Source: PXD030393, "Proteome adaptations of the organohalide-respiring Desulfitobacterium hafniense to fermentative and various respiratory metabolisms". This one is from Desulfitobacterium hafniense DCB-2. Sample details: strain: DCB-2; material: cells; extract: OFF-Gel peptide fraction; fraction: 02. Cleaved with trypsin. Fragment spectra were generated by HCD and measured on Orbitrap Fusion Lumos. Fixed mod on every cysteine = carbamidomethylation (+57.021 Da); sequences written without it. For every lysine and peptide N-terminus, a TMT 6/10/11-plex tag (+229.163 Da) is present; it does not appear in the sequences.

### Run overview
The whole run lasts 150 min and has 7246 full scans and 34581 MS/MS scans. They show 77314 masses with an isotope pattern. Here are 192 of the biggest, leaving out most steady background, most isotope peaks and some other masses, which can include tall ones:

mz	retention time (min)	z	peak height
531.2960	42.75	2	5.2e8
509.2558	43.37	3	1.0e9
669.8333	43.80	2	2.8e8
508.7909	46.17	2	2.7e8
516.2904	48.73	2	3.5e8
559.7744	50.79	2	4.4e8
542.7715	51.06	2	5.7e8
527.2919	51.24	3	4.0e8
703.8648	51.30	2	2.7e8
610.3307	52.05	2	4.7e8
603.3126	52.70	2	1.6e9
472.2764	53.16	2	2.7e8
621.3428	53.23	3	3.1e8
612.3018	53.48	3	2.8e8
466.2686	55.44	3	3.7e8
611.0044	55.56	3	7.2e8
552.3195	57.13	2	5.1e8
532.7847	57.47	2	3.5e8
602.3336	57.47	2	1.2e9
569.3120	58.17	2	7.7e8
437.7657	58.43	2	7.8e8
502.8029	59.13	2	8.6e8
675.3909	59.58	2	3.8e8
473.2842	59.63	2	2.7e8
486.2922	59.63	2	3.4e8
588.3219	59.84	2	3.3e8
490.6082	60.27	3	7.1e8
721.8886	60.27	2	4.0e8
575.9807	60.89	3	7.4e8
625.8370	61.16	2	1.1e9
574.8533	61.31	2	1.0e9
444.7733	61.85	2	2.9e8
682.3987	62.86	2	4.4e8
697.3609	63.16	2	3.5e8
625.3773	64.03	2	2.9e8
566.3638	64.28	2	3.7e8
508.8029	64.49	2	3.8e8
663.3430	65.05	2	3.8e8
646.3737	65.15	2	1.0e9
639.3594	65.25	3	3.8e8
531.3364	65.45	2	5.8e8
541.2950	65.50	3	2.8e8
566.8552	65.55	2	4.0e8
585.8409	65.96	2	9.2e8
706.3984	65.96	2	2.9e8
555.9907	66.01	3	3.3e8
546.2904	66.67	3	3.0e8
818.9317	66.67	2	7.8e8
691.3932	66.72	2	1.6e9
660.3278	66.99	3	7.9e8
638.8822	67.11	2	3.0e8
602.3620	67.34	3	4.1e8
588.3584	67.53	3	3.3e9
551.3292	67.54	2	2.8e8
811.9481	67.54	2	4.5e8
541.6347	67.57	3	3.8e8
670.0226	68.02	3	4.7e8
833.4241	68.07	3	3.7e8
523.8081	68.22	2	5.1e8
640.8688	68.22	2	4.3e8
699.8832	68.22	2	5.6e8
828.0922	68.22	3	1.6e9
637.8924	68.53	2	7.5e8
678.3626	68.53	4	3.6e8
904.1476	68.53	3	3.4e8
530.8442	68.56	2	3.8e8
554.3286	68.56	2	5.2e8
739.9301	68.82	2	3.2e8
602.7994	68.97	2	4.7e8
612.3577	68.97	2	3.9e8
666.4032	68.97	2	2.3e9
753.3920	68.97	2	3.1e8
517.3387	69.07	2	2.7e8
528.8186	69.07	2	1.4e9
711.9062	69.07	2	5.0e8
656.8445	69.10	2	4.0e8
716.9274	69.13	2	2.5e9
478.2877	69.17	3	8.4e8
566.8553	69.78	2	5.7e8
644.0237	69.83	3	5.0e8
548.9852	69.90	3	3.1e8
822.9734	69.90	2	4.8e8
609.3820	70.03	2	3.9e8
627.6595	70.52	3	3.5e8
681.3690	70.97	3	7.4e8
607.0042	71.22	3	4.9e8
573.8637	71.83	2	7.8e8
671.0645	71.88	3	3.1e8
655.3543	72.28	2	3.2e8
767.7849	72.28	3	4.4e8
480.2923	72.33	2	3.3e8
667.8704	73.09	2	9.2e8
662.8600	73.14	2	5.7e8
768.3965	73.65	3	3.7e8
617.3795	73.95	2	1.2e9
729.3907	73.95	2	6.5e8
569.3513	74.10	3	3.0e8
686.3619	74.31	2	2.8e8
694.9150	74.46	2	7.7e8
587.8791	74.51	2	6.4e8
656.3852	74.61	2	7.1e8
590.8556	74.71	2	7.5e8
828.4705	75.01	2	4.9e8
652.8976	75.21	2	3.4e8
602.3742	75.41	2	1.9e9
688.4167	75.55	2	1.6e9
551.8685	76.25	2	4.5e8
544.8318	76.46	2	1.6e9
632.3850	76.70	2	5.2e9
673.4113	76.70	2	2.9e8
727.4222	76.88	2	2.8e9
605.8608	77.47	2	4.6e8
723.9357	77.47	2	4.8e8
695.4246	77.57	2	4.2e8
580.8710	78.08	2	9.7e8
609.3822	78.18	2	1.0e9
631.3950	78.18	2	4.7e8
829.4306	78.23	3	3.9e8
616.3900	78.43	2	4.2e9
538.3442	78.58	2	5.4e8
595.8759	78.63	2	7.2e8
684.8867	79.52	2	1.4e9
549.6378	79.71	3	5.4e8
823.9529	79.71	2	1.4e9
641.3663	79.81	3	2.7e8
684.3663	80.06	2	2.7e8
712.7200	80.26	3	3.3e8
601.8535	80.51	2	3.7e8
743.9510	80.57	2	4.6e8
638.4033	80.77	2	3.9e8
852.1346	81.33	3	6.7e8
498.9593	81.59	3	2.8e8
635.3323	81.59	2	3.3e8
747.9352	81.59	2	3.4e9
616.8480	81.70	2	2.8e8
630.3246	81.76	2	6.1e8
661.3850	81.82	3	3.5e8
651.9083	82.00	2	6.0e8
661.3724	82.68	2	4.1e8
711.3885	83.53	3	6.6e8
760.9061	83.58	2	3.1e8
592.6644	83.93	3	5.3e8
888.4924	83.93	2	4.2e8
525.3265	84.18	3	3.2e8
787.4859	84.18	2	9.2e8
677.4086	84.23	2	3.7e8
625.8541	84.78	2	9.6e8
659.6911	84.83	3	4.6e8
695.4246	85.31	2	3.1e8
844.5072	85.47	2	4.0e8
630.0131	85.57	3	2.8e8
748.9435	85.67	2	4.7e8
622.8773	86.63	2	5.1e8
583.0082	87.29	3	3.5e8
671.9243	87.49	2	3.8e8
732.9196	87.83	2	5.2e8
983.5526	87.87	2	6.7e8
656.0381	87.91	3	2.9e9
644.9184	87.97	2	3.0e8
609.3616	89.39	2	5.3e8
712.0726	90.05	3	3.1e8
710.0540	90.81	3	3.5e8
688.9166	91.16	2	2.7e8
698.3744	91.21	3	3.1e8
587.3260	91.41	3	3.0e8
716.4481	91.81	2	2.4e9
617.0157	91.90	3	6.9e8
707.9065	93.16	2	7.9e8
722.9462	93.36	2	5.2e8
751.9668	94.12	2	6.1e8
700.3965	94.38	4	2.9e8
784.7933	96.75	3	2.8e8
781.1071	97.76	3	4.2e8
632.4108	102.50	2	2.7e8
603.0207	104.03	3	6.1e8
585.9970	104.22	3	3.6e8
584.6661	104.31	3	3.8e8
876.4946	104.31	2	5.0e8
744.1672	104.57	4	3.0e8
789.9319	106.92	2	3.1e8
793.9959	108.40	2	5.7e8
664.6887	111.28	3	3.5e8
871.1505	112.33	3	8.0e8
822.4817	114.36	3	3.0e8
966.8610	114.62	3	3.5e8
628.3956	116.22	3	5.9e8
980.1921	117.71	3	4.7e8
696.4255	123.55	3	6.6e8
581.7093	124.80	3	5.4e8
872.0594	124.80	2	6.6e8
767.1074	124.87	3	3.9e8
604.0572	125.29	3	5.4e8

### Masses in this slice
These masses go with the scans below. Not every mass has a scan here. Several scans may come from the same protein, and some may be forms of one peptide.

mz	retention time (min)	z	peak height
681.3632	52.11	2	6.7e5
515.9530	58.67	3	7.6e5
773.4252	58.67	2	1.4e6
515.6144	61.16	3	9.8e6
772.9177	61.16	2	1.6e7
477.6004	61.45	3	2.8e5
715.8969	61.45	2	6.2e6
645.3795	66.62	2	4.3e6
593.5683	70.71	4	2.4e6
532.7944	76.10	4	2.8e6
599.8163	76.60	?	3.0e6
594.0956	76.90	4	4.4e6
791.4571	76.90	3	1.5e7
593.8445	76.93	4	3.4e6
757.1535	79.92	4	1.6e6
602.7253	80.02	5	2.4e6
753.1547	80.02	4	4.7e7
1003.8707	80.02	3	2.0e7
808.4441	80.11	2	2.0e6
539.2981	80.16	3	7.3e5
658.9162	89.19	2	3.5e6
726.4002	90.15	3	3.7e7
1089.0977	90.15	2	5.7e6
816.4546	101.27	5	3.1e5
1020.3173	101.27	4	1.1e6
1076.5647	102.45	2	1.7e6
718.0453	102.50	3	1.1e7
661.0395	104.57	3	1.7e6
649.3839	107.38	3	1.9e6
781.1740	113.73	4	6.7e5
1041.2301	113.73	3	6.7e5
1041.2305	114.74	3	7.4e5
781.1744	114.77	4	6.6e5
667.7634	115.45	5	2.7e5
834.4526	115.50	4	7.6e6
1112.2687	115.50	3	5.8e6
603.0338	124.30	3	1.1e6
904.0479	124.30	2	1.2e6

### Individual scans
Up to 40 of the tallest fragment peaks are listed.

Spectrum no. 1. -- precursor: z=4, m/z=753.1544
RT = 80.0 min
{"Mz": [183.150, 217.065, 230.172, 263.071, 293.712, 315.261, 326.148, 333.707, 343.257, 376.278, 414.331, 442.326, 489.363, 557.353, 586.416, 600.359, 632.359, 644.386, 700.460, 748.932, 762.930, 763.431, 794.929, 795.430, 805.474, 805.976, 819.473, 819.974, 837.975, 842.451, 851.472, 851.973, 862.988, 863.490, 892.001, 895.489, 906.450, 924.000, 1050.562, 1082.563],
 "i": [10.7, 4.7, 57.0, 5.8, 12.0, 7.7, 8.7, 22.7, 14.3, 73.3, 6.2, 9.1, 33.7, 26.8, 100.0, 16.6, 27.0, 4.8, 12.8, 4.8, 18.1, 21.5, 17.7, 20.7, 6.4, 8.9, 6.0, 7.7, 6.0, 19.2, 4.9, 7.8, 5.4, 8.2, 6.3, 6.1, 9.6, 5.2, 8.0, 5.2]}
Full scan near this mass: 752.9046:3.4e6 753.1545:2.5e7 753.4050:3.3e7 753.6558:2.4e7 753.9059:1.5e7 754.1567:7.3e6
Sequence: LVDSM[+15.9949]DKPGGNISGTTDM[+15.9949]NPIK
Assignment confidence: 99%
Other candidates: nothing close
From: ABC transporter substrate-binding protein (Dhaf_2828, B8FXD3)
Ion assignments:
376.278: y1
489.363: y2
586.416: y3
293.712: y3^2+
700.460: y4
343.257: b1
442.326: b2
557.353: b3
644.386: b4
906.450: b6
632.359: b7^2+
794.929: b11^2+
851.472: b12^2+
842.451: b6-CH4SO
315.261: a1
414.331: a2
263.071: int(M[+15.9949]D)
326.148: int(PGGN)
230.172: cleaved tag
795.430: b11^2+ isotope
851.973: b12^2+ isotope

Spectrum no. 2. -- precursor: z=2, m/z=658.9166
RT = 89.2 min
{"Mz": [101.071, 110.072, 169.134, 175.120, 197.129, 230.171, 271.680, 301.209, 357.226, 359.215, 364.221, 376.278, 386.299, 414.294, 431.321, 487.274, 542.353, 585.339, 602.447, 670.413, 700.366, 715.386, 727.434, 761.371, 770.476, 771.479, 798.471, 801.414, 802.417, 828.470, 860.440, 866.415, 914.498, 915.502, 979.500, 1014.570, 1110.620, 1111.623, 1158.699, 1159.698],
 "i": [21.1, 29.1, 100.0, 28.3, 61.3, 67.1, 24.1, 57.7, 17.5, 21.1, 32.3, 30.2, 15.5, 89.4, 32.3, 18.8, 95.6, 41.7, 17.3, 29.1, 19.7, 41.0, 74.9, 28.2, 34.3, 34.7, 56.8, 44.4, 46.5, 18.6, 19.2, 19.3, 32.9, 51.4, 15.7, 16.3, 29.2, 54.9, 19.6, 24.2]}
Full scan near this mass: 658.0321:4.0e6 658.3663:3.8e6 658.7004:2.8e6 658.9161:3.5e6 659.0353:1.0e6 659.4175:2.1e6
Sequence: EQLDLLK
Assignment confidence: 90%
Other candidates: nothing close
From: ABC transporter substrate-binding protein (Dhaf_2828, B8FXD3)
Ion assignments:
376.278: y1
602.447: y3
359.215: b1
487.274: b2
715.386: b4
828.470: b5
101.071: immonium Q
230.171: cleaved tag
Probable co-eluting peptide: ALQQGAPVITDVEM[+15.9949]VR (3+), giving y1 175.120, b2 414.294, b3 542.353, b4 670.413, b5 727.434, b6 798.471

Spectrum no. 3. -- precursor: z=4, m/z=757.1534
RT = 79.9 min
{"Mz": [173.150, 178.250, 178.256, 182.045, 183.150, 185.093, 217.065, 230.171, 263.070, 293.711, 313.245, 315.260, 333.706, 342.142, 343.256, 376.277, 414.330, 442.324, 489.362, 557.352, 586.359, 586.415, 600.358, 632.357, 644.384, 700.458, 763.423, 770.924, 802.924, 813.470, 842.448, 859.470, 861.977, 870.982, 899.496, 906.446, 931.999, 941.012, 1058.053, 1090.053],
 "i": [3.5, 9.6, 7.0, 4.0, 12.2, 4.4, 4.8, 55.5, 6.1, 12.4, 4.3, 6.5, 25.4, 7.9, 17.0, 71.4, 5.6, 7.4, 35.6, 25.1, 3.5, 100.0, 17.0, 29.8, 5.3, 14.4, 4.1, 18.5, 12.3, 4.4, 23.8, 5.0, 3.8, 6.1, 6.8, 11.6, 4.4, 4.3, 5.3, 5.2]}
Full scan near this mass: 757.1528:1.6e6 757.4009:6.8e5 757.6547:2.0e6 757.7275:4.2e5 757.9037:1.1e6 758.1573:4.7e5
Against scan 1, this peptide measures about 16.00 Da heavier. The peaks in common include scan 1's b2, b3, b4, y1, y2, y3, y3^2+ and y4. Shifted by that mass, divided by the ion's charge: that scan's b11^2+ to 802.924, b12^2+ to 859.470.
Sequence: LVDSM[+31.9898]DKPGGNISGTTDM[+15.9949]NPIK
Assignment confidence: 85%
Other candidates: nothing close
From: ABC transporter substrate-binding protein (Dhaf_2828, B8FXD3)
Ion assignments:
376.277: y1
489.362: y2
586.415: y3
293.711: y3^2+
700.458: y4
343.256: b1
442.324: b2
557.352: b3
644.384: b4
802.924: b11^2+
859.470: b12^2+
1090.053: b17^2+
315.260: a1
414.330: a2
263.070: int(DM[+15.9949])
230.171: cleaved tag

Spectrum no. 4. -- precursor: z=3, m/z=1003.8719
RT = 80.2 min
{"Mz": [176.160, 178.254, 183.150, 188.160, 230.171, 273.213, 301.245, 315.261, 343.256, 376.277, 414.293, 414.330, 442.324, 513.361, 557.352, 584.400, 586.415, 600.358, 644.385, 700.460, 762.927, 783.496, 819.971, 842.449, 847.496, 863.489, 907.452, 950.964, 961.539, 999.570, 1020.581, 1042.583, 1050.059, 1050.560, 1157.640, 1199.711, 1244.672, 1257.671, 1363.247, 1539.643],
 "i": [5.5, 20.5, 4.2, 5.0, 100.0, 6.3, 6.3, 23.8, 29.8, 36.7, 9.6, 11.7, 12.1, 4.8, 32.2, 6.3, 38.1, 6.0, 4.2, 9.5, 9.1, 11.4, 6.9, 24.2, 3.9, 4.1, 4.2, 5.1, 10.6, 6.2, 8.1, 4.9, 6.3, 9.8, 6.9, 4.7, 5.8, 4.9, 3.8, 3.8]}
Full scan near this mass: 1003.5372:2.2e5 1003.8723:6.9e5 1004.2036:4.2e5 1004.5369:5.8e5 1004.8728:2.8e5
The same neutral mass as scan 1, at another charge and at about the same time. Recurring here: that scan's b1, b2, b3, b4, y1, y3 and y4.
Sequence: LVDSM[+15.9949]DKPGGNISGTTDM[+15.9949]NPIK
Assignment confidence: 90%
Other candidates: nothing close
From: ABC transporter substrate-binding protein (Dhaf_2828, B8FXD3)
Ion assignments:
376.277: y1
586.415: y3
700.460: y4
847.496: y5
343.256: b1
442.324: b2
557.352: b3
644.385: b4
783.496: y5-CH4SO
999.570: y7-CH4SO
1157.640: y9-CH4SO
1244.672: y10-CH4SO
842.449: b6-CH4SO
1199.711: b7-CH4SO
315.261: a1
414.330: a2
230.171: cleaved tag

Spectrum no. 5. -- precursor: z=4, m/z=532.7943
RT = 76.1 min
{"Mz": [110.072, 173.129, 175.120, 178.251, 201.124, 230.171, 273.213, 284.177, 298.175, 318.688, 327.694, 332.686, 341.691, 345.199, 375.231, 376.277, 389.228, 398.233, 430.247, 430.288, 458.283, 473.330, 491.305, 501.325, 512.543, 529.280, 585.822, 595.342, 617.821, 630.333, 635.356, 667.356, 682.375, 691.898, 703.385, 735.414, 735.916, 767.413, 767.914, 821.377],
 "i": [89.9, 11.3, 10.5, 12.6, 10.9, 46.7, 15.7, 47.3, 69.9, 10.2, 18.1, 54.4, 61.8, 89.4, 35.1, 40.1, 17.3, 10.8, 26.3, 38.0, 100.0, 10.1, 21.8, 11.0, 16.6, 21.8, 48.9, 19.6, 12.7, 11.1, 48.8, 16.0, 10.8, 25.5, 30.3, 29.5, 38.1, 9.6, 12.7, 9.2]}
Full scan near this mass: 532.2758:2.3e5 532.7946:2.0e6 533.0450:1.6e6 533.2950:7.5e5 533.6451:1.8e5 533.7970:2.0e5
Sequence: DIHSLVLM[+15.9949]DRPDDK
Assignment confidence: 99%
Other candidates: nothing close
From: Filamentation induced by cAMP protein Fic (Dhaf_0086, B8FY50)
Ion assignments:
376.277: y1
491.305: y2
703.385: y4
430.247: y5^2+
617.821: y8^2+
667.356: y9^2+
767.413: y11^2+
345.199: b1
458.283: b2
595.342: b3
298.175: b3^2+
682.375: b4
341.691: b4^2+
398.233: b5^2+
585.822: y8-CH4SO^2+
635.356: y9-CH4SO^2+
735.414: y11-CH4SO^2+
332.686: b4-H2O^2+
389.228: b5-H2O^2+
430.288: a2
173.129: int(SL-CO)
201.124: int(SL)
110.072: immonium H
230.171: cleaved tag
735.916: y11-CH4SO^2+ isotope
767.914: y11^2+ isotope

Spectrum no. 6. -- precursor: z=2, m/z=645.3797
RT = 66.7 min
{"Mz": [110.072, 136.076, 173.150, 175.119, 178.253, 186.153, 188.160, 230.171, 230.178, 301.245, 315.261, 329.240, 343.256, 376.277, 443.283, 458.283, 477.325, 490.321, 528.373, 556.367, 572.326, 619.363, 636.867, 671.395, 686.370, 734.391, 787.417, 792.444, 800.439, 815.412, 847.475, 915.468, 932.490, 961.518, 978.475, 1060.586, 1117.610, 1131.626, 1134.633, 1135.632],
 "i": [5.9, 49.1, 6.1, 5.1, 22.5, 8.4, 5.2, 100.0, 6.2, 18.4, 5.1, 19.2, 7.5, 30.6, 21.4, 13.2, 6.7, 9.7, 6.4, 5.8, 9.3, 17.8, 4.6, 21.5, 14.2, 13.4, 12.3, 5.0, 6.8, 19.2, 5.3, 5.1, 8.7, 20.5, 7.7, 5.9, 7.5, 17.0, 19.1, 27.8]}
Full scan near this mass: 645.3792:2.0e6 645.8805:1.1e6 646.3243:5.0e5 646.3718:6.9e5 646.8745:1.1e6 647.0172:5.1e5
Sequence: VNIDENK
Assignment confidence: 95%
Other candidates: VNLDENK - 5%
I/L variants: identical fragment masses.
From: Thioredoxin domain protein (Dhaf_0850, B8FX27)
Ion assignments for the leading candidate:
376.277: y1
490.321: y2
619.363: y3
734.391: y4
847.475: y5
961.518: y6
329.240: b1
443.283: b2
556.367: b3
671.395: b4
800.439: b5
301.245: a1
528.373: a3
636.867: p-NH3^2+
230.171: cleaved tag

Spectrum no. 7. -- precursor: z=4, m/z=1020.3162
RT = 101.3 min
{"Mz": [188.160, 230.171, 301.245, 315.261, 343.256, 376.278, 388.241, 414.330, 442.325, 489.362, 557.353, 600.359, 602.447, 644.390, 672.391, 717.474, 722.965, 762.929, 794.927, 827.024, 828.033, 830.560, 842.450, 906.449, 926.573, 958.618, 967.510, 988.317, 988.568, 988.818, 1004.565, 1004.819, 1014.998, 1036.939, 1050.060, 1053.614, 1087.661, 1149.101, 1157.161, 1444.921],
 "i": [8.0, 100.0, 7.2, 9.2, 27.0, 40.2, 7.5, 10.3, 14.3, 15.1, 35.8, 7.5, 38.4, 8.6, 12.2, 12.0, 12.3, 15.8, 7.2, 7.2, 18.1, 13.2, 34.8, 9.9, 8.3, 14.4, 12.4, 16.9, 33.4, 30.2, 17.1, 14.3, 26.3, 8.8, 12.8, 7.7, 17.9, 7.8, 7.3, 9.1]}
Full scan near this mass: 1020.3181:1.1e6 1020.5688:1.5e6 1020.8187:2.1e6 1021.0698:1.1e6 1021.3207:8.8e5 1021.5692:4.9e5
Against scan 4, this peptide measures about 1068.64 Da heavier. The peaks in common include that scan's b1, b2, b3, b4 and y1.
Sequence: LVDSM[+15.9949]DKPGGNISGTTDM[+15.9949]NPIKEQLDLLK
Assignment confidence: 99%
Other candidates: nothing close
From: ABC transporter substrate-binding protein (Dhaf_2828, B8FXD3)
Ion assignments:
376.278: y1
489.362: y2
602.447: y3
717.474: y4
830.560: y5
958.618: y6
1087.661: y7
1444.921: y8
722.965: y8^2+
828.033: y10^2+
343.256: b1
442.325: b2
557.353: b3
644.390: b4
906.449: b6
794.927: b11^2+
842.450: b6-CH4SO
315.261: a1
414.330: a2
230.171: cleaved tag

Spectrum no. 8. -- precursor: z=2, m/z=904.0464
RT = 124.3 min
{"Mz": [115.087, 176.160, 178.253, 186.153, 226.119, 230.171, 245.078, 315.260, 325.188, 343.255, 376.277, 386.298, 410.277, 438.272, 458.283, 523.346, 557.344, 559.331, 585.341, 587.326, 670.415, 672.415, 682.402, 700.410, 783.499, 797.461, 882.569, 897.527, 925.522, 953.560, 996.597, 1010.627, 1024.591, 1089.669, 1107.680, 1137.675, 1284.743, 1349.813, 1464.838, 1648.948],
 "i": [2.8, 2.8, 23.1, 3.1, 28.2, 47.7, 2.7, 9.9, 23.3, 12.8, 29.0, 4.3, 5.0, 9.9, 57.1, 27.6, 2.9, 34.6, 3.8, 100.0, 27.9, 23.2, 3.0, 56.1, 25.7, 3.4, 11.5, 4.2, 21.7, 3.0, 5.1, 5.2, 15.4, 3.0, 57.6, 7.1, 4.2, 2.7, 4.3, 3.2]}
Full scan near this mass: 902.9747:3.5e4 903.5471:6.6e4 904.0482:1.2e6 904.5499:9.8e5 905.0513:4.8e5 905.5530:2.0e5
Sequence: LDEIPQVLFFK
Assignment confidence: 99%
Other candidates: nothing close
From: Thioredoxin domain protein (Dhaf_0850, B8FX27)
Ion assignments:
376.277: y1
523.346: y2
670.415: y3
783.499: y4
882.569: y5
1010.627: y6
1107.680: y7
1349.813: y9
1464.838: y10
343.255: b1
458.283: b2
587.326: b3
700.410: b4
797.461: b5
925.522: b6
1024.591: b7
1137.675: b8
1284.743: b9
682.402: b4-H2O
315.260: a1
559.331: a3
672.415: a4
897.527: a6
996.597: a7
226.119: int(PQ)
245.078: int(DE)
325.188: int(PQV)
438.272: int(IPQV)
585.341: int(PQVLF)
230.171: cleaved tag

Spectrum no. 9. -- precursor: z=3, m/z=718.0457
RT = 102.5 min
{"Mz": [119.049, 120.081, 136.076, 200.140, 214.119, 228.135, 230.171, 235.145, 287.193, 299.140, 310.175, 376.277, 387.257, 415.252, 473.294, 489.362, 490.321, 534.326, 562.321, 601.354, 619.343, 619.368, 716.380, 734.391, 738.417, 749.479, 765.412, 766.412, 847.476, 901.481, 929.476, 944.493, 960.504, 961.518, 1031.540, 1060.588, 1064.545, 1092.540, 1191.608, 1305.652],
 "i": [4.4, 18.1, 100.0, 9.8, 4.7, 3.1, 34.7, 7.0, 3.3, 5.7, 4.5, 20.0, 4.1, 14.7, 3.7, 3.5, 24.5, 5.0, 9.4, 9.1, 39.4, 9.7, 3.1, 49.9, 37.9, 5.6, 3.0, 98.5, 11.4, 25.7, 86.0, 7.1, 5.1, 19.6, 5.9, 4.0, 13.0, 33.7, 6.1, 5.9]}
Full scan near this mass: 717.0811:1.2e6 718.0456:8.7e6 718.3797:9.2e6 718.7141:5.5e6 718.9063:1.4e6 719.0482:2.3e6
Relative to scan 6, the neutral mass is about 862.37 Da heavier. Recurring here: scan 6's y1, y2, y3, y4, y5 and y6. Moved by the same mass: scan 6's b1 to 1191.608 (b8 here), b2 to 1305.652 (b9 here).
Sequence: GQFGFYYVNIDENK
Assignment confidence: 99%
Other candidates: nothing close
From: Thioredoxin domain protein (Dhaf_0850, B8FX27)
Ion assignments:
376.277: y1
490.321: y2
619.368: y3
734.391: y4
847.476: y5
961.518: y6
1060.588: y7
287.193: b1
415.252: b2
562.321: b3
619.343: b4
766.412: b5
929.476: b6
1092.540: b7
1191.608: b8
1305.652: b9
473.294: y2-NH3
601.354: y3-H2O
716.380: y4-H2O
944.493: y6-NH3
387.257: a2
534.326: a3
738.417: a5
901.481: a6
1064.545: a7
200.140: int(NI-CO)
214.119: int(VN)
228.135: int(NI)
120.081: immonium F
136.076: immonium Y
230.171: cleaved tag

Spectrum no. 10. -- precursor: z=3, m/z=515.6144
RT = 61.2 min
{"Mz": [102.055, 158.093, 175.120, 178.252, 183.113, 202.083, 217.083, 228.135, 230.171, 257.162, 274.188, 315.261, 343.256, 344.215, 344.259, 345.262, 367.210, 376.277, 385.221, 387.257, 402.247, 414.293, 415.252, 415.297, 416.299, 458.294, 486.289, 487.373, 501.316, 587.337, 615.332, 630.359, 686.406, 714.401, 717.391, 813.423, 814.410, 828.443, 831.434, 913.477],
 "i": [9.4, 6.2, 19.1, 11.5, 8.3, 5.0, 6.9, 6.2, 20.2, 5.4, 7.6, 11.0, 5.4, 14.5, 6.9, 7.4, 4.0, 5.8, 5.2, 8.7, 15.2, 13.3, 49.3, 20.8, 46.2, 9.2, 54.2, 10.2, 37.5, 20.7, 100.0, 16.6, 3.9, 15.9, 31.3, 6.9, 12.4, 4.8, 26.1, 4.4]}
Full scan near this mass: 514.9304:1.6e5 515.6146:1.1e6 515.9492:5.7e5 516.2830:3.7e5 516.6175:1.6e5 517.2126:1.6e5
Sequence: NAAEVNSEVQVR
Assignment confidence: 99%
Other candidates: nothing close
From: ABC transporter substrate-binding protein (Dhaf_2828, B8FXD3)
Ion assignments:
175.120: y1
274.188: y2
402.247: y3
501.316: y4
630.359: y5
717.391: y6
831.434: y7
344.215: b1
415.252: b2
486.289: b3
615.332: b4
714.401: b5
828.443: b6
158.093: y1-NH3
257.162: y2-NH3
385.221: y3-NH3
813.423: y7-H2O
814.410: y7-NH3
913.477: y8-NH3
387.257: a2
458.294: a3
587.337: a4
686.406: a5
202.083: int(NS)
217.083: int(SE)
228.135: int(VQ)
102.055: immonium E
230.171: cleaved tag

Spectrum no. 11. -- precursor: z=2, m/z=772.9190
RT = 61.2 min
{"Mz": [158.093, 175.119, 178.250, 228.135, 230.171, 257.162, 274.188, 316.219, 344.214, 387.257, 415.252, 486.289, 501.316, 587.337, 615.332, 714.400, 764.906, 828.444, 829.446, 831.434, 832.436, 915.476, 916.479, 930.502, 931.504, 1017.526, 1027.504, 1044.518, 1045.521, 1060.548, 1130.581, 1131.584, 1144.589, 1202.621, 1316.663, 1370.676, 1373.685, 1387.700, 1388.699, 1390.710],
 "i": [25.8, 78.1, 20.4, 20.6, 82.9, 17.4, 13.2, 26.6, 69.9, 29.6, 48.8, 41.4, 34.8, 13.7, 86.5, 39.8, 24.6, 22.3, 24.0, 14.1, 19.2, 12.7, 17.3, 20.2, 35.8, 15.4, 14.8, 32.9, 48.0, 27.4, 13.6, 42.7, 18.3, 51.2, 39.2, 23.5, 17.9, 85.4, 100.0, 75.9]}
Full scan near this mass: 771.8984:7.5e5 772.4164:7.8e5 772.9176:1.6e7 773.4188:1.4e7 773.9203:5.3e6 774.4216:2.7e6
Same neutral mass as scan 10, in a different charge state and at about the same time. Recurring here: scan 10's b3, b4, b5, b6, y1, y2, y4 and y7.
Sequence: NAAEVNSEVQVR
Assignment confidence: 99%
Other candidates: nothing close
From: ABC transporter substrate-binding protein (Dhaf_2828, B8FXD3)
Ion assignments:
175.119: y1
274.188: y2
501.316: y4
831.434: y7
930.502: y8
1130.581: y10
344.214: b1
415.252: b2
486.289: b3
615.332: b4
714.400: b5
828.444: b6
915.476: b7
1044.518: b8
158.093: y1-NH3
257.162: y2-NH3
316.219: a1
387.257: a2
587.337: a4
228.135: int(VQ)
230.171: cleaved tag

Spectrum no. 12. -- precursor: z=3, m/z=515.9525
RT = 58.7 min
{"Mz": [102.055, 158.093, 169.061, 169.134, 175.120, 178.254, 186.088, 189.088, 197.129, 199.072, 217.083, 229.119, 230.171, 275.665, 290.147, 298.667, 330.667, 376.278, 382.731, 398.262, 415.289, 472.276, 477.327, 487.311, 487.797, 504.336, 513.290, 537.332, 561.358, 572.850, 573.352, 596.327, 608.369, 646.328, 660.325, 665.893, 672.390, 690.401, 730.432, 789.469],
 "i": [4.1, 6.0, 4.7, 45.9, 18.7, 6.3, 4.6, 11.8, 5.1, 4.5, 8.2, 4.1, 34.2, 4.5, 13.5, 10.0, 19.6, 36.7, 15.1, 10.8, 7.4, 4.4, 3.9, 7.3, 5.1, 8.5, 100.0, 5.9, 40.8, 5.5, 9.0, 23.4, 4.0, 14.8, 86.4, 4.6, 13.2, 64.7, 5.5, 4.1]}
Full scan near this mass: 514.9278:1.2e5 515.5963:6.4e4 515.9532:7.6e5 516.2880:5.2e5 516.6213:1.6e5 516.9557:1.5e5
Sequence: PADM[+15.9949]PVEGQK
Assignment confidence: 99%
Other candidates: nothing close
From: ABC transporter substrate-binding protein (Dhaf_2828, B8FXD3)
Ion assignments:
376.278: y1
504.336: y2
561.358: y3
690.401: y4
789.469: y5
398.262: b2
513.290: b3
660.325: b4
487.311: y2-NH3
672.390: y4-H2O
596.327: b4-CH4SO
158.093: int(GQ-CO)
169.134: int(PV-CO)
186.088: int(GQ)
197.129: int(PV)
229.119: int(VE)
102.055: immonium E
230.171: cleaved tag

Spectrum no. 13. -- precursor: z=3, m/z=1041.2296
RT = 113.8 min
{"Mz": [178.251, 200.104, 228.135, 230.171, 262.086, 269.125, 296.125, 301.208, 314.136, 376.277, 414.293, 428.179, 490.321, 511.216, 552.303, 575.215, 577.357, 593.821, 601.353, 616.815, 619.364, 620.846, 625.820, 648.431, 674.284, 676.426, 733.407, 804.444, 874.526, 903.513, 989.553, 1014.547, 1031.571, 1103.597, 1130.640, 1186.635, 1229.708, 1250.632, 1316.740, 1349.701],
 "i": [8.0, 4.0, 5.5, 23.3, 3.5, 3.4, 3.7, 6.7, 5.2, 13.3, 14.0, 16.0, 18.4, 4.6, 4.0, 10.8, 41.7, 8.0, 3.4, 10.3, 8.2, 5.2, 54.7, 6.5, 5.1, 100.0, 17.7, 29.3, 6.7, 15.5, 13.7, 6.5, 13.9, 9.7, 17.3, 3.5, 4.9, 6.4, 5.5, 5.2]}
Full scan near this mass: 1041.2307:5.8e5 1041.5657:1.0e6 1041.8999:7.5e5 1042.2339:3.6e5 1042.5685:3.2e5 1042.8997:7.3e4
Sequence: AIYVPTDNM[+15.9949]VVSAAQSVVQVANENK
Assignment confidence: 99%
Other candidates: nothing close
From: ABC transporter substrate-binding protein (Dhaf_2828, B8FXD3)
Ion assignments:
376.277: y1
490.321: y2
619.364: y3
733.407: y4
804.444: y5
903.513: y6
1031.571: y7
1130.640: y8
1229.708: y9
1316.740: y10
301.208: b1
414.293: b2
577.357: b3
676.426: b4
874.526: b6
989.553: b7
1103.597: b8
1250.632: b9
1349.701: b10
601.353: y3-H2O
1014.547: y7-NH3
1186.635: b9-CH4SO
648.431: a4
200.104: int(AQ)
228.135: int(VQ)
262.086: int(NM[+15.9949])
296.125: int(PTD-H2O)
314.136: int(PTD)
428.179: int(PTDN)
575.215: int(PTDNM[+15.9949])
674.284: int(PTDNM[+15.9949]V)
230.171: cleaved tag

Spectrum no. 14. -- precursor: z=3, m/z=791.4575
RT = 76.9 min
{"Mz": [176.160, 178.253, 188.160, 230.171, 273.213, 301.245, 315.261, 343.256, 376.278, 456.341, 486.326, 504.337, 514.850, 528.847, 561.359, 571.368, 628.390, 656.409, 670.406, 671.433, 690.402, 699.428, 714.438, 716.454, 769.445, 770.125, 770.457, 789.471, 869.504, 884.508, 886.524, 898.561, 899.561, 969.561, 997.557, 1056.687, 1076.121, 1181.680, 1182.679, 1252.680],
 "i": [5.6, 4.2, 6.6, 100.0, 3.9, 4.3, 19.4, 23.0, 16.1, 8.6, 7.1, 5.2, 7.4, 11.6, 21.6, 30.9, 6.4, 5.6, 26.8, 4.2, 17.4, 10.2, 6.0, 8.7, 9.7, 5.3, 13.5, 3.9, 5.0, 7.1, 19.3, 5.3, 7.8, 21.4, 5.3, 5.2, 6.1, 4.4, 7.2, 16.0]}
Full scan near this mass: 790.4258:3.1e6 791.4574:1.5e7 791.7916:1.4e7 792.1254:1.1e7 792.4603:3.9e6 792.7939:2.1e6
Compared with scan 12, this peptide measures about 826.51 Da heavier. The peaks in common include that scan's y1, y2, y3, y4 and y5.
Sequence: ILDGAKPADM[+15.9949]PVEGQK
Assignment confidence: 99%
Other candidates: nothing close
From: ABC transporter substrate-binding protein (Dhaf_2828, B8FXD3)
Ion assignments:
376.278: y1
504.337: y2
561.359: y3
690.402: y4
789.471: y5
886.524: y6
343.256: b1
456.341: b2
571.368: b3
628.390: b4
699.428: b5
1056.687: b6
528.847: b6^2+
670.406: b9^2+
486.326: y2-H2O
869.504: y6-NH3
969.561: y7-CH4SO
1252.680: y10-CH4SO
315.261: a1
671.433: a5
770.125: p-CH4SO^3+
230.171: cleaved tag
770.457: p-CH4SO^3+ isotope

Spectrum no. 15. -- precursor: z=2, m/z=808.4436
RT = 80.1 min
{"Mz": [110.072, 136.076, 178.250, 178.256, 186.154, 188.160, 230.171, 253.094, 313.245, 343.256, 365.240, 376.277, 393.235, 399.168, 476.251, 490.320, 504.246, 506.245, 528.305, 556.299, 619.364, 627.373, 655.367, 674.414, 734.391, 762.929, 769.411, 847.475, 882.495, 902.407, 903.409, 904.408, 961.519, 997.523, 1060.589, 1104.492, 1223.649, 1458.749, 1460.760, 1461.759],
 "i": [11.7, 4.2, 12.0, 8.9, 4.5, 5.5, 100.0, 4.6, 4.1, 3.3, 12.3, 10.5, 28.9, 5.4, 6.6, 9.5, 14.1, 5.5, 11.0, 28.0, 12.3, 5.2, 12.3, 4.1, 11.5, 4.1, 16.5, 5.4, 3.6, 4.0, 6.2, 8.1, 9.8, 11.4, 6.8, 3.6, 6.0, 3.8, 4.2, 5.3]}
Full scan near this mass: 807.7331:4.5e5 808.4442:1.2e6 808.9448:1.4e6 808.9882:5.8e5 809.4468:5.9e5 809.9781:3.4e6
Relative to scan 6, the neutral mass is about 326.13 Da heavier. The peaks in common include scan 6's y1, y2, y3, y4, y5 and y6. Shifted by that mass: that scan's b1 to 655.367 (b3 here), b2 to 769.411 (b4 here), b3 to 882.495 (b5 here), b4 to 997.523 (b6 here).
Sequence: YYVNIDENK
Assignment confidence: 99%
Other candidates: nothing close
From: Thioredoxin domain protein (Dhaf_0850, B8FX27)
Ion assignments:
376.277: y1
490.320: y2
619.364: y3
734.391: y4
847.475: y5
961.519: y6
1060.589: y7
1223.649: y8
393.235: b1
556.299: b2
655.367: b3
769.411: b4
882.495: b5
997.523: b6
365.240: a1
528.305: a2
627.373: a3
136.076: immonium Y
230.171: cleaved tag

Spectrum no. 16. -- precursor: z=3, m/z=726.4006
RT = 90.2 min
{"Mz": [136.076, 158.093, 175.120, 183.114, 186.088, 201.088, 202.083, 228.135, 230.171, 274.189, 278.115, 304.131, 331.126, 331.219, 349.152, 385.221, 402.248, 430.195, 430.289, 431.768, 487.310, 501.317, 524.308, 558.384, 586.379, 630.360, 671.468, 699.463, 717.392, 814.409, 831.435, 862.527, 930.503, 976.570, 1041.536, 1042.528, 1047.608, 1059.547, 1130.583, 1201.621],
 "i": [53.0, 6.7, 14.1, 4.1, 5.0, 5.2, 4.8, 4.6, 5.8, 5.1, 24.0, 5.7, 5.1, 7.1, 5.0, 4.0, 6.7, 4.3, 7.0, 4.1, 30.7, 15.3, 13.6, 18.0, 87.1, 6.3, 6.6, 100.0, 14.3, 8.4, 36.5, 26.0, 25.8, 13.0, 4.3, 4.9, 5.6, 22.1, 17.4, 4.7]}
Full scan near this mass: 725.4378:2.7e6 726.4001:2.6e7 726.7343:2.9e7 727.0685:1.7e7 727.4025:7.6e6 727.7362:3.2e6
Relative to scan 11, the neutral mass is about 632.36 Da heavier. The peaks in common include scan 11's y1, y2, y4, y7, y8 and y10. Shifted by that mass: that scan's b1 to 976.570 (b7 here), b2 to 1047.608 (b8 here).
Sequence: TVGVIYNAAEVNSEVQVR
Assignment confidence: 99%
Other candidates: nothing close
From: ABC transporter substrate-binding protein (Dhaf_2828, B8FXD3)
Ion assignments:
175.120: y1
274.189: y2
402.248: y3
501.317: y4
630.360: y5
717.392: y6
831.435: y7
930.503: y8
1059.547: y9
1130.583: y10
1201.621: y11
331.219: b1
430.289: b2
487.310: b3
586.379: b4
699.463: b5
862.527: b6
976.570: b7
1047.608: b8
158.093: y1-NH3
385.221: y3-NH3
814.409: y7-NH3
1041.536: y9-H2O
1042.528: y9-NH3
558.384: a4
671.468: a5
186.088: int(NA)
201.088: int(AE)
202.083: int(NS)
228.135: int(VQ)
278.115: int(YN)
331.126: int(NSE)
349.152: int(YNA)
430.195: int(EVNS)
136.076: immonium Y
230.171: cleaved tag

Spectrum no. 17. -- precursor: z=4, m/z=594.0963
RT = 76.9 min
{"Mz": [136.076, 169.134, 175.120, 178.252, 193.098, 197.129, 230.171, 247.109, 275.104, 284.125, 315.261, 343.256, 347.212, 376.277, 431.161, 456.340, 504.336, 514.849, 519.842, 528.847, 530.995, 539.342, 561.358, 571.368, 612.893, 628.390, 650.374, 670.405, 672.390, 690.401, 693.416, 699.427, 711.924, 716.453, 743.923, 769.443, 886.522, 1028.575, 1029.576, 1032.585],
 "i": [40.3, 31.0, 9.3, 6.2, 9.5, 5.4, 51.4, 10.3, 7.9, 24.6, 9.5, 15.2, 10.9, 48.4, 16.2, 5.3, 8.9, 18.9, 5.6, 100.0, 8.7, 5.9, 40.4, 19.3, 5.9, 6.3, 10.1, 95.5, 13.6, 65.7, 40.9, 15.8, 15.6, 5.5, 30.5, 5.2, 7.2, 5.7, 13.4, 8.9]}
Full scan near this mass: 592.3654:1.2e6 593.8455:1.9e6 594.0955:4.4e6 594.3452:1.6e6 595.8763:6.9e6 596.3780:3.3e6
Sequence: ILDGAKPADM[+15.9949]PVEGQK via the M+1 peak
Assignment confidence: 99%
Other candidates: nothing close
From: ABC transporter substrate-binding protein (Dhaf_2828, B8FXD3)
Ion assignments:
376.277: y1
504.336: y2
561.358: y3
690.401: y4
886.522: y6
343.256: b1
456.340: b2
571.368: b3
628.390: b4
699.427: b5
528.847: b6^2+
612.893: b8^2+
670.405: b9^2+
743.923: b10^2+
672.390: y4-H2O
519.842: b6-H2O^2+
315.261: a1
169.134: int(PV-CO)
197.129: int(PV)
284.125: int(PAD)
431.161: int(PADM[+15.9949])
230.171: cleaved tag

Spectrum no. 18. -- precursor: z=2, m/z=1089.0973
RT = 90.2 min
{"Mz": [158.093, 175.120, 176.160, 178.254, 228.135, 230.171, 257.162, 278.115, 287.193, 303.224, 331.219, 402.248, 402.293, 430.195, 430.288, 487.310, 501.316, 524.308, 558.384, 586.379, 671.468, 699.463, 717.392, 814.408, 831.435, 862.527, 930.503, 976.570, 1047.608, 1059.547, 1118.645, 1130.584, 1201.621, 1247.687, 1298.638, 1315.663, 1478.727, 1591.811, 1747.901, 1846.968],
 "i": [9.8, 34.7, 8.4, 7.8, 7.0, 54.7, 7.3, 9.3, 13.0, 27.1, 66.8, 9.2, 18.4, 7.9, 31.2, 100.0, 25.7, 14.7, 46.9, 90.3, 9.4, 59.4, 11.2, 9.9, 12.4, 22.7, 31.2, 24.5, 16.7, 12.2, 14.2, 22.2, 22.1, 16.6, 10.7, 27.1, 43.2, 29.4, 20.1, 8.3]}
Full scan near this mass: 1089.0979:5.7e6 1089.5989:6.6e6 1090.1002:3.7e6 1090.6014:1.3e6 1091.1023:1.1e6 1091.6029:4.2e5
Same neutral mass as scan 16, in a different charge state and at about the same time. The peaks in common include scan 16's y3, y4, y6, y7, y8, y9, y10 and y11.
Sequence: TVGVIYNAAEVNSEVQVR
Assignment confidence: 99%
Other candidates: nothing close
From: ABC transporter substrate-binding protein (Dhaf_2828, B8FXD3)
Ion assignments:
175.120: y1
402.248: y3
501.316: y4
717.392: y6
831.435: y7
930.503: y8
1059.547: y9
1130.584: y10
1201.621: y11
1315.663: y12
1478.727: y13
1591.811: y14
1747.901: y16
1846.968: y17
331.219: b1
430.288: b2
487.310: b3
586.379: b4
699.463: b5
862.527: b6
976.570: b7
1047.608: b8
1118.645: b9
1247.687: b10
158.093: y1-NH3
257.162: y2-NH3
814.408: y7-NH3
1298.638: y12-NH3
303.224: a1
402.293: a2
558.384: a4
671.468: a5
228.135: int(VQ)
278.115: int(YN)
430.195: int(EVNS)
230.171: cleaved tag

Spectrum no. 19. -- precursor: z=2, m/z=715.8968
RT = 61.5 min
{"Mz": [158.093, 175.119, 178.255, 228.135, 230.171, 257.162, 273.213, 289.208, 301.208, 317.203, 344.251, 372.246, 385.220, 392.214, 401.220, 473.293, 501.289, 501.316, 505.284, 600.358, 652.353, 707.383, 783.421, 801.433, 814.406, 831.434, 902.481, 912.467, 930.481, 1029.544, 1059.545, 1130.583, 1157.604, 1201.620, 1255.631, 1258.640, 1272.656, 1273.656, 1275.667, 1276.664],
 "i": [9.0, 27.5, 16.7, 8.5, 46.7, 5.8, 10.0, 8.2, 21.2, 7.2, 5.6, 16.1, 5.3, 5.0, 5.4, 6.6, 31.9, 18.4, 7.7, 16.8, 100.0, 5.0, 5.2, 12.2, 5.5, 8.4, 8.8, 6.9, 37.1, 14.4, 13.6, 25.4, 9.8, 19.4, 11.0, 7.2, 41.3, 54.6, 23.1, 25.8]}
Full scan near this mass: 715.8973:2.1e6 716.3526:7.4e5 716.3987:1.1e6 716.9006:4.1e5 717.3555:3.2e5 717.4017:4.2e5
Relative to scan 10, this peptide measures about 114.04 Da lighter. Shared peaks include scan 10's y1, y4 and y7. Shifted by that mass: scan 10's b2 to 301.208 (b1 here), b3 to 372.246 (b2 here), b4 to 501.289 (b3 here), b5 to 600.358 (b4 here).
Sequence: AAEVNSEVQVR
Assignment confidence: 99%
Other candidates: nothing close
From: ABC transporter substrate-binding protein (Dhaf_2828, B8FXD3)
Ion assignments:
175.119: y1
501.316: y4
831.434: y7
1059.545: y9
1130.583: y10
301.208: b1
372.246: b2
501.289: b3
600.358: b4
801.433: b6
930.481: b7
1029.544: b8
1157.604: b9
158.093: y1-NH3
257.162: y2-NH3
385.220: y3-NH3
814.406: y7-NH3
783.421: b6-H2O
912.467: b7-H2O
273.213: a1
344.251: a2
473.293: a3
902.481: a7
707.383: p-NH3^2+
228.135: int(VQ)
230.171: cleaved tag

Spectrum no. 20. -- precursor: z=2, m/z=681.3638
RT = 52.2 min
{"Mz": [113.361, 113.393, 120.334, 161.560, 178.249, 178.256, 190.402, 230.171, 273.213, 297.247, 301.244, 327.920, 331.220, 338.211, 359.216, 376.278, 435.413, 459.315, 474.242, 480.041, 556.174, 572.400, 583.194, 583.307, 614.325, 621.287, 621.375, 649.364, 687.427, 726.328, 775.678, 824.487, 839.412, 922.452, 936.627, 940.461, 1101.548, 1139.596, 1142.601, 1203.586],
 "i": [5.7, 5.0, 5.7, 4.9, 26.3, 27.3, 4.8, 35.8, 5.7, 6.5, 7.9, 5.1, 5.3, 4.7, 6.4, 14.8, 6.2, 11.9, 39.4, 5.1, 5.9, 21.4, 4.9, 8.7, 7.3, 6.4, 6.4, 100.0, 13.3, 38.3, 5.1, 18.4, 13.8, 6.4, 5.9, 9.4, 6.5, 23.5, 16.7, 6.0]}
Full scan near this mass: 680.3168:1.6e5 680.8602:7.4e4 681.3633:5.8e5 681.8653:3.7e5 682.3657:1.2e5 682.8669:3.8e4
Sequence: EDHDLM[+15.9949]K
Assignment confidence: 98%
Other candidates: nothing close
From: Uncharacterized protein (Dhaf_2465, B8FU79)
Ion assignments:
376.278: y1
359.216: b1
474.242: b2
726.328: b4
839.412: b5
459.315: y2-CH4SO
572.400: y3-CH4SO
687.427: y4-CH4SO
824.487: y5-CH4SO
922.452: b6-CH4SO
331.220: a1
583.307: a3
649.364: p-CH4SO^2+
230.171: cleaved tag

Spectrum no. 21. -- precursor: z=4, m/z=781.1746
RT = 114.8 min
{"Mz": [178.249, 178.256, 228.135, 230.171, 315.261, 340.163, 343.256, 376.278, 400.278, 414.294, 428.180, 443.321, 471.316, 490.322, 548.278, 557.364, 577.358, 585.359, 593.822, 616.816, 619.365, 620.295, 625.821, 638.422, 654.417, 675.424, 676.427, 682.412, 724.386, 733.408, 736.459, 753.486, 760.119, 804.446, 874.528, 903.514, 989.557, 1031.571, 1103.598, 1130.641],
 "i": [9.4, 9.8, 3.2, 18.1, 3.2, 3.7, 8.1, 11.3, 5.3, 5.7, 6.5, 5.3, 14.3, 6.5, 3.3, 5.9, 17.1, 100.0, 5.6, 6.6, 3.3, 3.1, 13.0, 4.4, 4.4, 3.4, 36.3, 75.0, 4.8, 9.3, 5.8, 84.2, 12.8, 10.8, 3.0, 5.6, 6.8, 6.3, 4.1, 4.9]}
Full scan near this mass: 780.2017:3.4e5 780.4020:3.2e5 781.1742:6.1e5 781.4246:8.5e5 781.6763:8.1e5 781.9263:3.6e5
Same neutral mass as scan 13, at another charge. Recurring here: scan 13's y1, y2, y3, y4, y5, y6, y7 and y8.
Sequence: AIYVPTDNM[+15.9949]VVSAAQSVVQVANENK
Assignment confidence: 98%
Other candidates: nothing close
From: ABC transporter substrate-binding protein (Dhaf_2828, B8FXD3)
Ion assignments:
376.278: y1
490.322: y2
619.365: y3
733.408: y4
804.446: y5
903.514: y6
1031.571: y7
1130.641: y8
414.294: b2
577.358: b3
676.427: b4
874.528: b6
989.557: b7
1103.598: b8
428.180: int(PTDN)
230.171: cleaved tag

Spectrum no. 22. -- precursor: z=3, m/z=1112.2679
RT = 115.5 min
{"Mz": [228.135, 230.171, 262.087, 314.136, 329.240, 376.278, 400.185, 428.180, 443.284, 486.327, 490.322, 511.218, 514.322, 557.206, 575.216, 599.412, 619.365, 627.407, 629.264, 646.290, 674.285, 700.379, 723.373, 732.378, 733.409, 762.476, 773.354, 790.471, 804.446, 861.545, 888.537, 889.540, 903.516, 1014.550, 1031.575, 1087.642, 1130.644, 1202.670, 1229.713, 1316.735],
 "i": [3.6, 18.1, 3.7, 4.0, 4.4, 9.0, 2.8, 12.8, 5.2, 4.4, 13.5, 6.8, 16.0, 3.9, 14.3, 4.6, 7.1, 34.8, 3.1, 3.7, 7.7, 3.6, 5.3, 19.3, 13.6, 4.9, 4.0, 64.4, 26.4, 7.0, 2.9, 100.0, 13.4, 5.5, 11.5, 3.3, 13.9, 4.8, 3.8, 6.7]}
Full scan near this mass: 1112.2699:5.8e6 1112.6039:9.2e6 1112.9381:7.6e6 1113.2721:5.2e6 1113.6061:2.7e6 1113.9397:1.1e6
Relative to scan 21, this peptide measures about 213.11 Da heavier. Recurring here: scan 21's y1, y2, y3, y4, y5, y6, y7 and y8. Moved by the same mass: scan 21's b2 to 627.407 (b4 here), b3 to 790.471 (b5 here), b4 to 889.540 (b6 here), b6 to 1087.642 (b8 here), b7 to 1202.670 (b9 here).
Sequence: VNAIYVPTDNM[+15.9949]VVSAAQSVVQVANENK
Assignment confidence: 99%
Other candidates: nothing close
From: ABC transporter substrate-binding protein (Dhaf_2828, B8FXD3)
Ion assignments:
376.278: y1
490.322: y2
619.365: y3
733.409: y4
804.446: y5
903.516: y6
1031.575: y7
1130.644: y8
1229.713: y9
1316.735: y10
329.240: b1
443.284: b2
514.322: b3
627.407: b4
790.471: b5
889.540: b6
1087.642: b8
1202.670: b9
1014.550: y7-NH3
486.327: a3
599.412: a4
762.476: a5
861.545: a6
228.135: int(VQ)
262.087: int(NM[+15.9949])
314.136: int(PTD)
428.180: int(PTDN)
575.216: int(PTDNM[+15.9949])
674.285: int(PTDNM[+15.9949]V)
230.171: cleaved tag

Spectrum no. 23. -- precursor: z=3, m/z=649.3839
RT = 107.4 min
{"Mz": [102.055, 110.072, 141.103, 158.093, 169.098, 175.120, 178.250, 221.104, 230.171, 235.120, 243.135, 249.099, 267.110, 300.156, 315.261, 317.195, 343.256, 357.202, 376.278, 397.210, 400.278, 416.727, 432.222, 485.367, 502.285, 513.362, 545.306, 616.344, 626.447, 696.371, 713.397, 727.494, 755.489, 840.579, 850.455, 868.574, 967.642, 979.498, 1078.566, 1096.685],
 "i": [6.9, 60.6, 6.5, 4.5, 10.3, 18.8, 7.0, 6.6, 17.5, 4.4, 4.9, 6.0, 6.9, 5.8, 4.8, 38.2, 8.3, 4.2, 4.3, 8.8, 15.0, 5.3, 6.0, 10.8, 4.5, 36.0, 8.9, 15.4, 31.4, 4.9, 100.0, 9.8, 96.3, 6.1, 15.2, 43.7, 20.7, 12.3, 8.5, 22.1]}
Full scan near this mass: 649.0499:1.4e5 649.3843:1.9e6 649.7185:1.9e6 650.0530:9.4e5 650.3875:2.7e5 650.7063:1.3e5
Sequence: IGIIQ[+0.9840]IVEHPALDAAR
Assignment confidence: 99%
Other candidates: nothing close
From: ABC transporter substrate-binding protein (Dhaf_2828, B8FXD3)
Ion assignments:
175.120: y1
317.195: y3
432.222: y4
545.306: y5
616.344: y6
713.397: y7
357.202: y7^2+
850.455: y8
979.498: y9
1078.566: y10
343.256: b1
400.278: b2
513.362: b3
626.447: b4
755.489: b5
868.574: b6
967.642: b7
1096.685: b8
158.093: y1-NH3
696.371: y7-NH3
416.727: y8-H2O^2+
315.261: a1
485.367: a3
727.494: a5
840.579: a6
141.103: int(PA-CO)
169.098: int(PA)
235.120: int(HP)
243.135: int(IQ[+0.9840])
249.099: int(EH-H2O)
267.110: int(EH)
300.156: int(ALD)
397.210: int(PALD)
102.055: immonium E
110.072: immonium H
230.171: cleaved tag

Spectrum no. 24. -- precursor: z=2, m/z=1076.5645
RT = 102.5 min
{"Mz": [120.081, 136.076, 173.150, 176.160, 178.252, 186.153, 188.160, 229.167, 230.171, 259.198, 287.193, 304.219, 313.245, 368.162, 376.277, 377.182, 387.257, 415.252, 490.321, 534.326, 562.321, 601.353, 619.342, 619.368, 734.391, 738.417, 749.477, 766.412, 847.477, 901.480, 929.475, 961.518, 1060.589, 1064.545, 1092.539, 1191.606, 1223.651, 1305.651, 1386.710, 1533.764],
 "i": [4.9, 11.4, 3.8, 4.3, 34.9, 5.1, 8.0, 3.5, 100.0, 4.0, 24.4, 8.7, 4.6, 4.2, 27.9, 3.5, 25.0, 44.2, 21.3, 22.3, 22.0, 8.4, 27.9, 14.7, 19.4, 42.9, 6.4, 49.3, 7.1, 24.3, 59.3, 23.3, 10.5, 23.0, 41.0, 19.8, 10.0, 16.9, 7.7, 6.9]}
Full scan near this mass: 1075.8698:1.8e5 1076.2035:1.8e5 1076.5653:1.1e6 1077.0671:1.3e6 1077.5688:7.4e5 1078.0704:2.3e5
Same neutral mass as scan 9, at another charge and at about the same time. Shared peaks include that scan's b9, y1, y2, y3, y4, y5, y6 and y7.
Sequence: GQFGFYYVNIDENK
Assignment confidence: 99%
Other candidates: nothing close
From: Thioredoxin domain protein (Dhaf_0850, B8FX27)
Ion assignments:
376.277: y1
490.321: y2
619.368: y3
734.391: y4
847.477: y5
961.518: y6
1060.589: y7
1223.651: y8
1386.710: y9
287.193: b1
415.252: b2
562.321: b3
619.342: b4
766.412: b5
929.475: b6
1092.539: b7
1191.606: b8
1305.651: b9
1533.764: b11
601.353: y3-H2O
259.198: a1
387.257: a2
534.326: a3
738.417: a5
901.480: a6
1064.545: a7
368.162: int(GFY)
377.182: int(YVN)
120.081: immonium F
136.076: immonium Y
230.171: cleaved tag

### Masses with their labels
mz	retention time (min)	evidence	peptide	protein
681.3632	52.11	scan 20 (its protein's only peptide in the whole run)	EDHDLM[+15.9949]K	Uncharacterized protein (B8FU79) (rests on one peptide)
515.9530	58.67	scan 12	PADM[+15.9949]PVEGQK	ABC transporter substrate-binding protein (B8FXD3)
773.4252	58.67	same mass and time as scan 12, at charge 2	PADM[+15.9949]PVEGQK	ABC transporter substrate-binding protein (B8FXD3)
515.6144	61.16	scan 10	NAAEVNSEVQVR	ABC transporter substrate-binding protein (B8FXD3)
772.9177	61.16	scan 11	NAAEVNSEVQVR	ABC transporter substrate-binding protein (B8FXD3)
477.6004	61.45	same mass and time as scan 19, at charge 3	AAEVNSEVQVR	ABC transporter substrate-binding protein (B8FXD3)
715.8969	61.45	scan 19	AAEVNSEVQVR	ABC transporter substrate-binding protein (B8FXD3)
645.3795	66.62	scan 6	VNIDENK	Thioredoxin domain protein (B8FX27)
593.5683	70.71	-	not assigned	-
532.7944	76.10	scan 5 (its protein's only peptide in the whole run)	DIHSLVLM[+15.9949]DRPDDK	Filamentation induced by cAMP protein Fic (B8FY50) (rests on one peptide)
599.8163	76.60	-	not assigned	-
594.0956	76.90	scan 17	ILDGAKPADM[+15.9949]PVEGQK via the M+1 peak	ABC transporter substrate-binding protein (B8FXD3)
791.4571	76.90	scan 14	ILDGAKPADM[+15.9949]PVEGQK	ABC transporter substrate-binding protein (B8FXD3)
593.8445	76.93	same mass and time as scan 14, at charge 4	ILDGAKPADM[+15.9949]PVEGQK	ABC transporter substrate-binding protein (B8FXD3)
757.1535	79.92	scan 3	LVDSM[+31.9898]DKPGGNISGTTDM[+15.9949]NPIK	ABC transporter substrate-binding protein (B8FXD3)
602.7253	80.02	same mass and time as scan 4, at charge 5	LVDSM[+15.9949]DKPGGNISGTTDM[+15.9949]NPIK	ABC transporter substrate-binding protein (B8FXD3)
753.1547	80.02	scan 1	LVDSM[+15.9949]DKPGGNISGTTDM[+15.9949]NPIK	ABC transporter substrate-binding protein (B8FXD3)
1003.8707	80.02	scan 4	LVDSM[+15.9949]DKPGGNISGTTDM[+15.9949]NPIK	ABC transporter substrate-binding protein (B8FXD3)
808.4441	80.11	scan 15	YYVNIDENK	Thioredoxin domain protein (B8FX27)
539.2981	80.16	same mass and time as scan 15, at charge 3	YYVNIDENK	Thioredoxin domain protein (B8FX27)
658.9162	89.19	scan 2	EQLDLLK	ABC transporter substrate-binding protein (B8FXD3)
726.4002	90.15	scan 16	TVGVIYNAAEVNSEVQVR	ABC transporter substrate-binding protein (B8FXD3)
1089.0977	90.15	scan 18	TVGVIYNAAEVNSEVQVR	ABC transporter substrate-binding protein (B8FXD3)
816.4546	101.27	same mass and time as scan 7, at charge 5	LVDSM[+15.9949]DKPGGNISGTTDM[+15.9949]NPIKEQLDLLK	ABC transporter substrate-binding protein (B8FXD3)
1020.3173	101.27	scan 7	LVDSM[+15.9949]DKPGGNISGTTDM[+15.9949]NPIKEQLDLLK	ABC transporter substrate-binding protein (B8FXD3)
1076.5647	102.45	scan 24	GQFGFYYVNIDENK	Thioredoxin domain protein (B8FX27)
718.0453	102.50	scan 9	GQFGFYYVNIDENK	Thioredoxin domain protein (B8FX27)
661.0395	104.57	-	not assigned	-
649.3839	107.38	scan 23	IGIIQ[+0.9840]IVEHPALDAAR	ABC transporter substrate-binding protein (B8FXD3)
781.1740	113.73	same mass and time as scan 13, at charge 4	AIYVPTDNM[+15.9949]VVSAAQSVVQVANENK	ABC transporter substrate-binding protein (B8FXD3)
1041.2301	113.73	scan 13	AIYVPTDNM[+15.9949]VVSAAQSVVQVANENK	ABC transporter substrate-binding protein (B8FXD3)
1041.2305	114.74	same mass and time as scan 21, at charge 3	AIYVPTDNM[+15.9949]VVSAAQSVVQVANENK	ABC transporter substrate-binding protein (B8FXD3)
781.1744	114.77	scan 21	AIYVPTDNM[+15.9949]VVSAAQSVVQVANENK	ABC transporter substrate-binding protein (B8FXD3)
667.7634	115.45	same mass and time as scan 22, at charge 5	VNAIYVPTDNM[+15.9949]VVSAAQSVVQVANENK	ABC transporter substrate-binding protein (B8FXD3)
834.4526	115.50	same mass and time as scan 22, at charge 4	VNAIYVPTDNM[+15.9949]VVSAAQSVVQVANENK	ABC transporter substrate-binding protein (B8FXD3)
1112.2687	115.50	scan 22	VNAIYVPTDNM[+15.9949]VVSAAQSVVQVANENK	ABC transporter substrate-binding protein (B8FXD3)
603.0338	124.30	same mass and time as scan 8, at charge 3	LDEIPQVLFFK	Thioredoxin domain protein (B8FX27)
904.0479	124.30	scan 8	LDEIPQVLFFK	Thioredoxin domain protein (B8FX27)

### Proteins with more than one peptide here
- Scans 1, 2, 3, 4, 7, 10, 11, 12, 13, 14, 16, 17, 18, 19, 21, 22 and 23: 11 peptides of ABC transporter substrate-binding protein (Dhaf_2828, B8FXD3). These scans cover residues 51-66, 146-174, 182-199, 234-260 and 297-312 of its 341 residues.
- Scans 6, 8, 9, 15 and 24: 4 peptides of Thioredoxin domain protein (Dhaf_0850, B8FX27). These scans cover residues 50-63 and 71-81 of its 110 residues.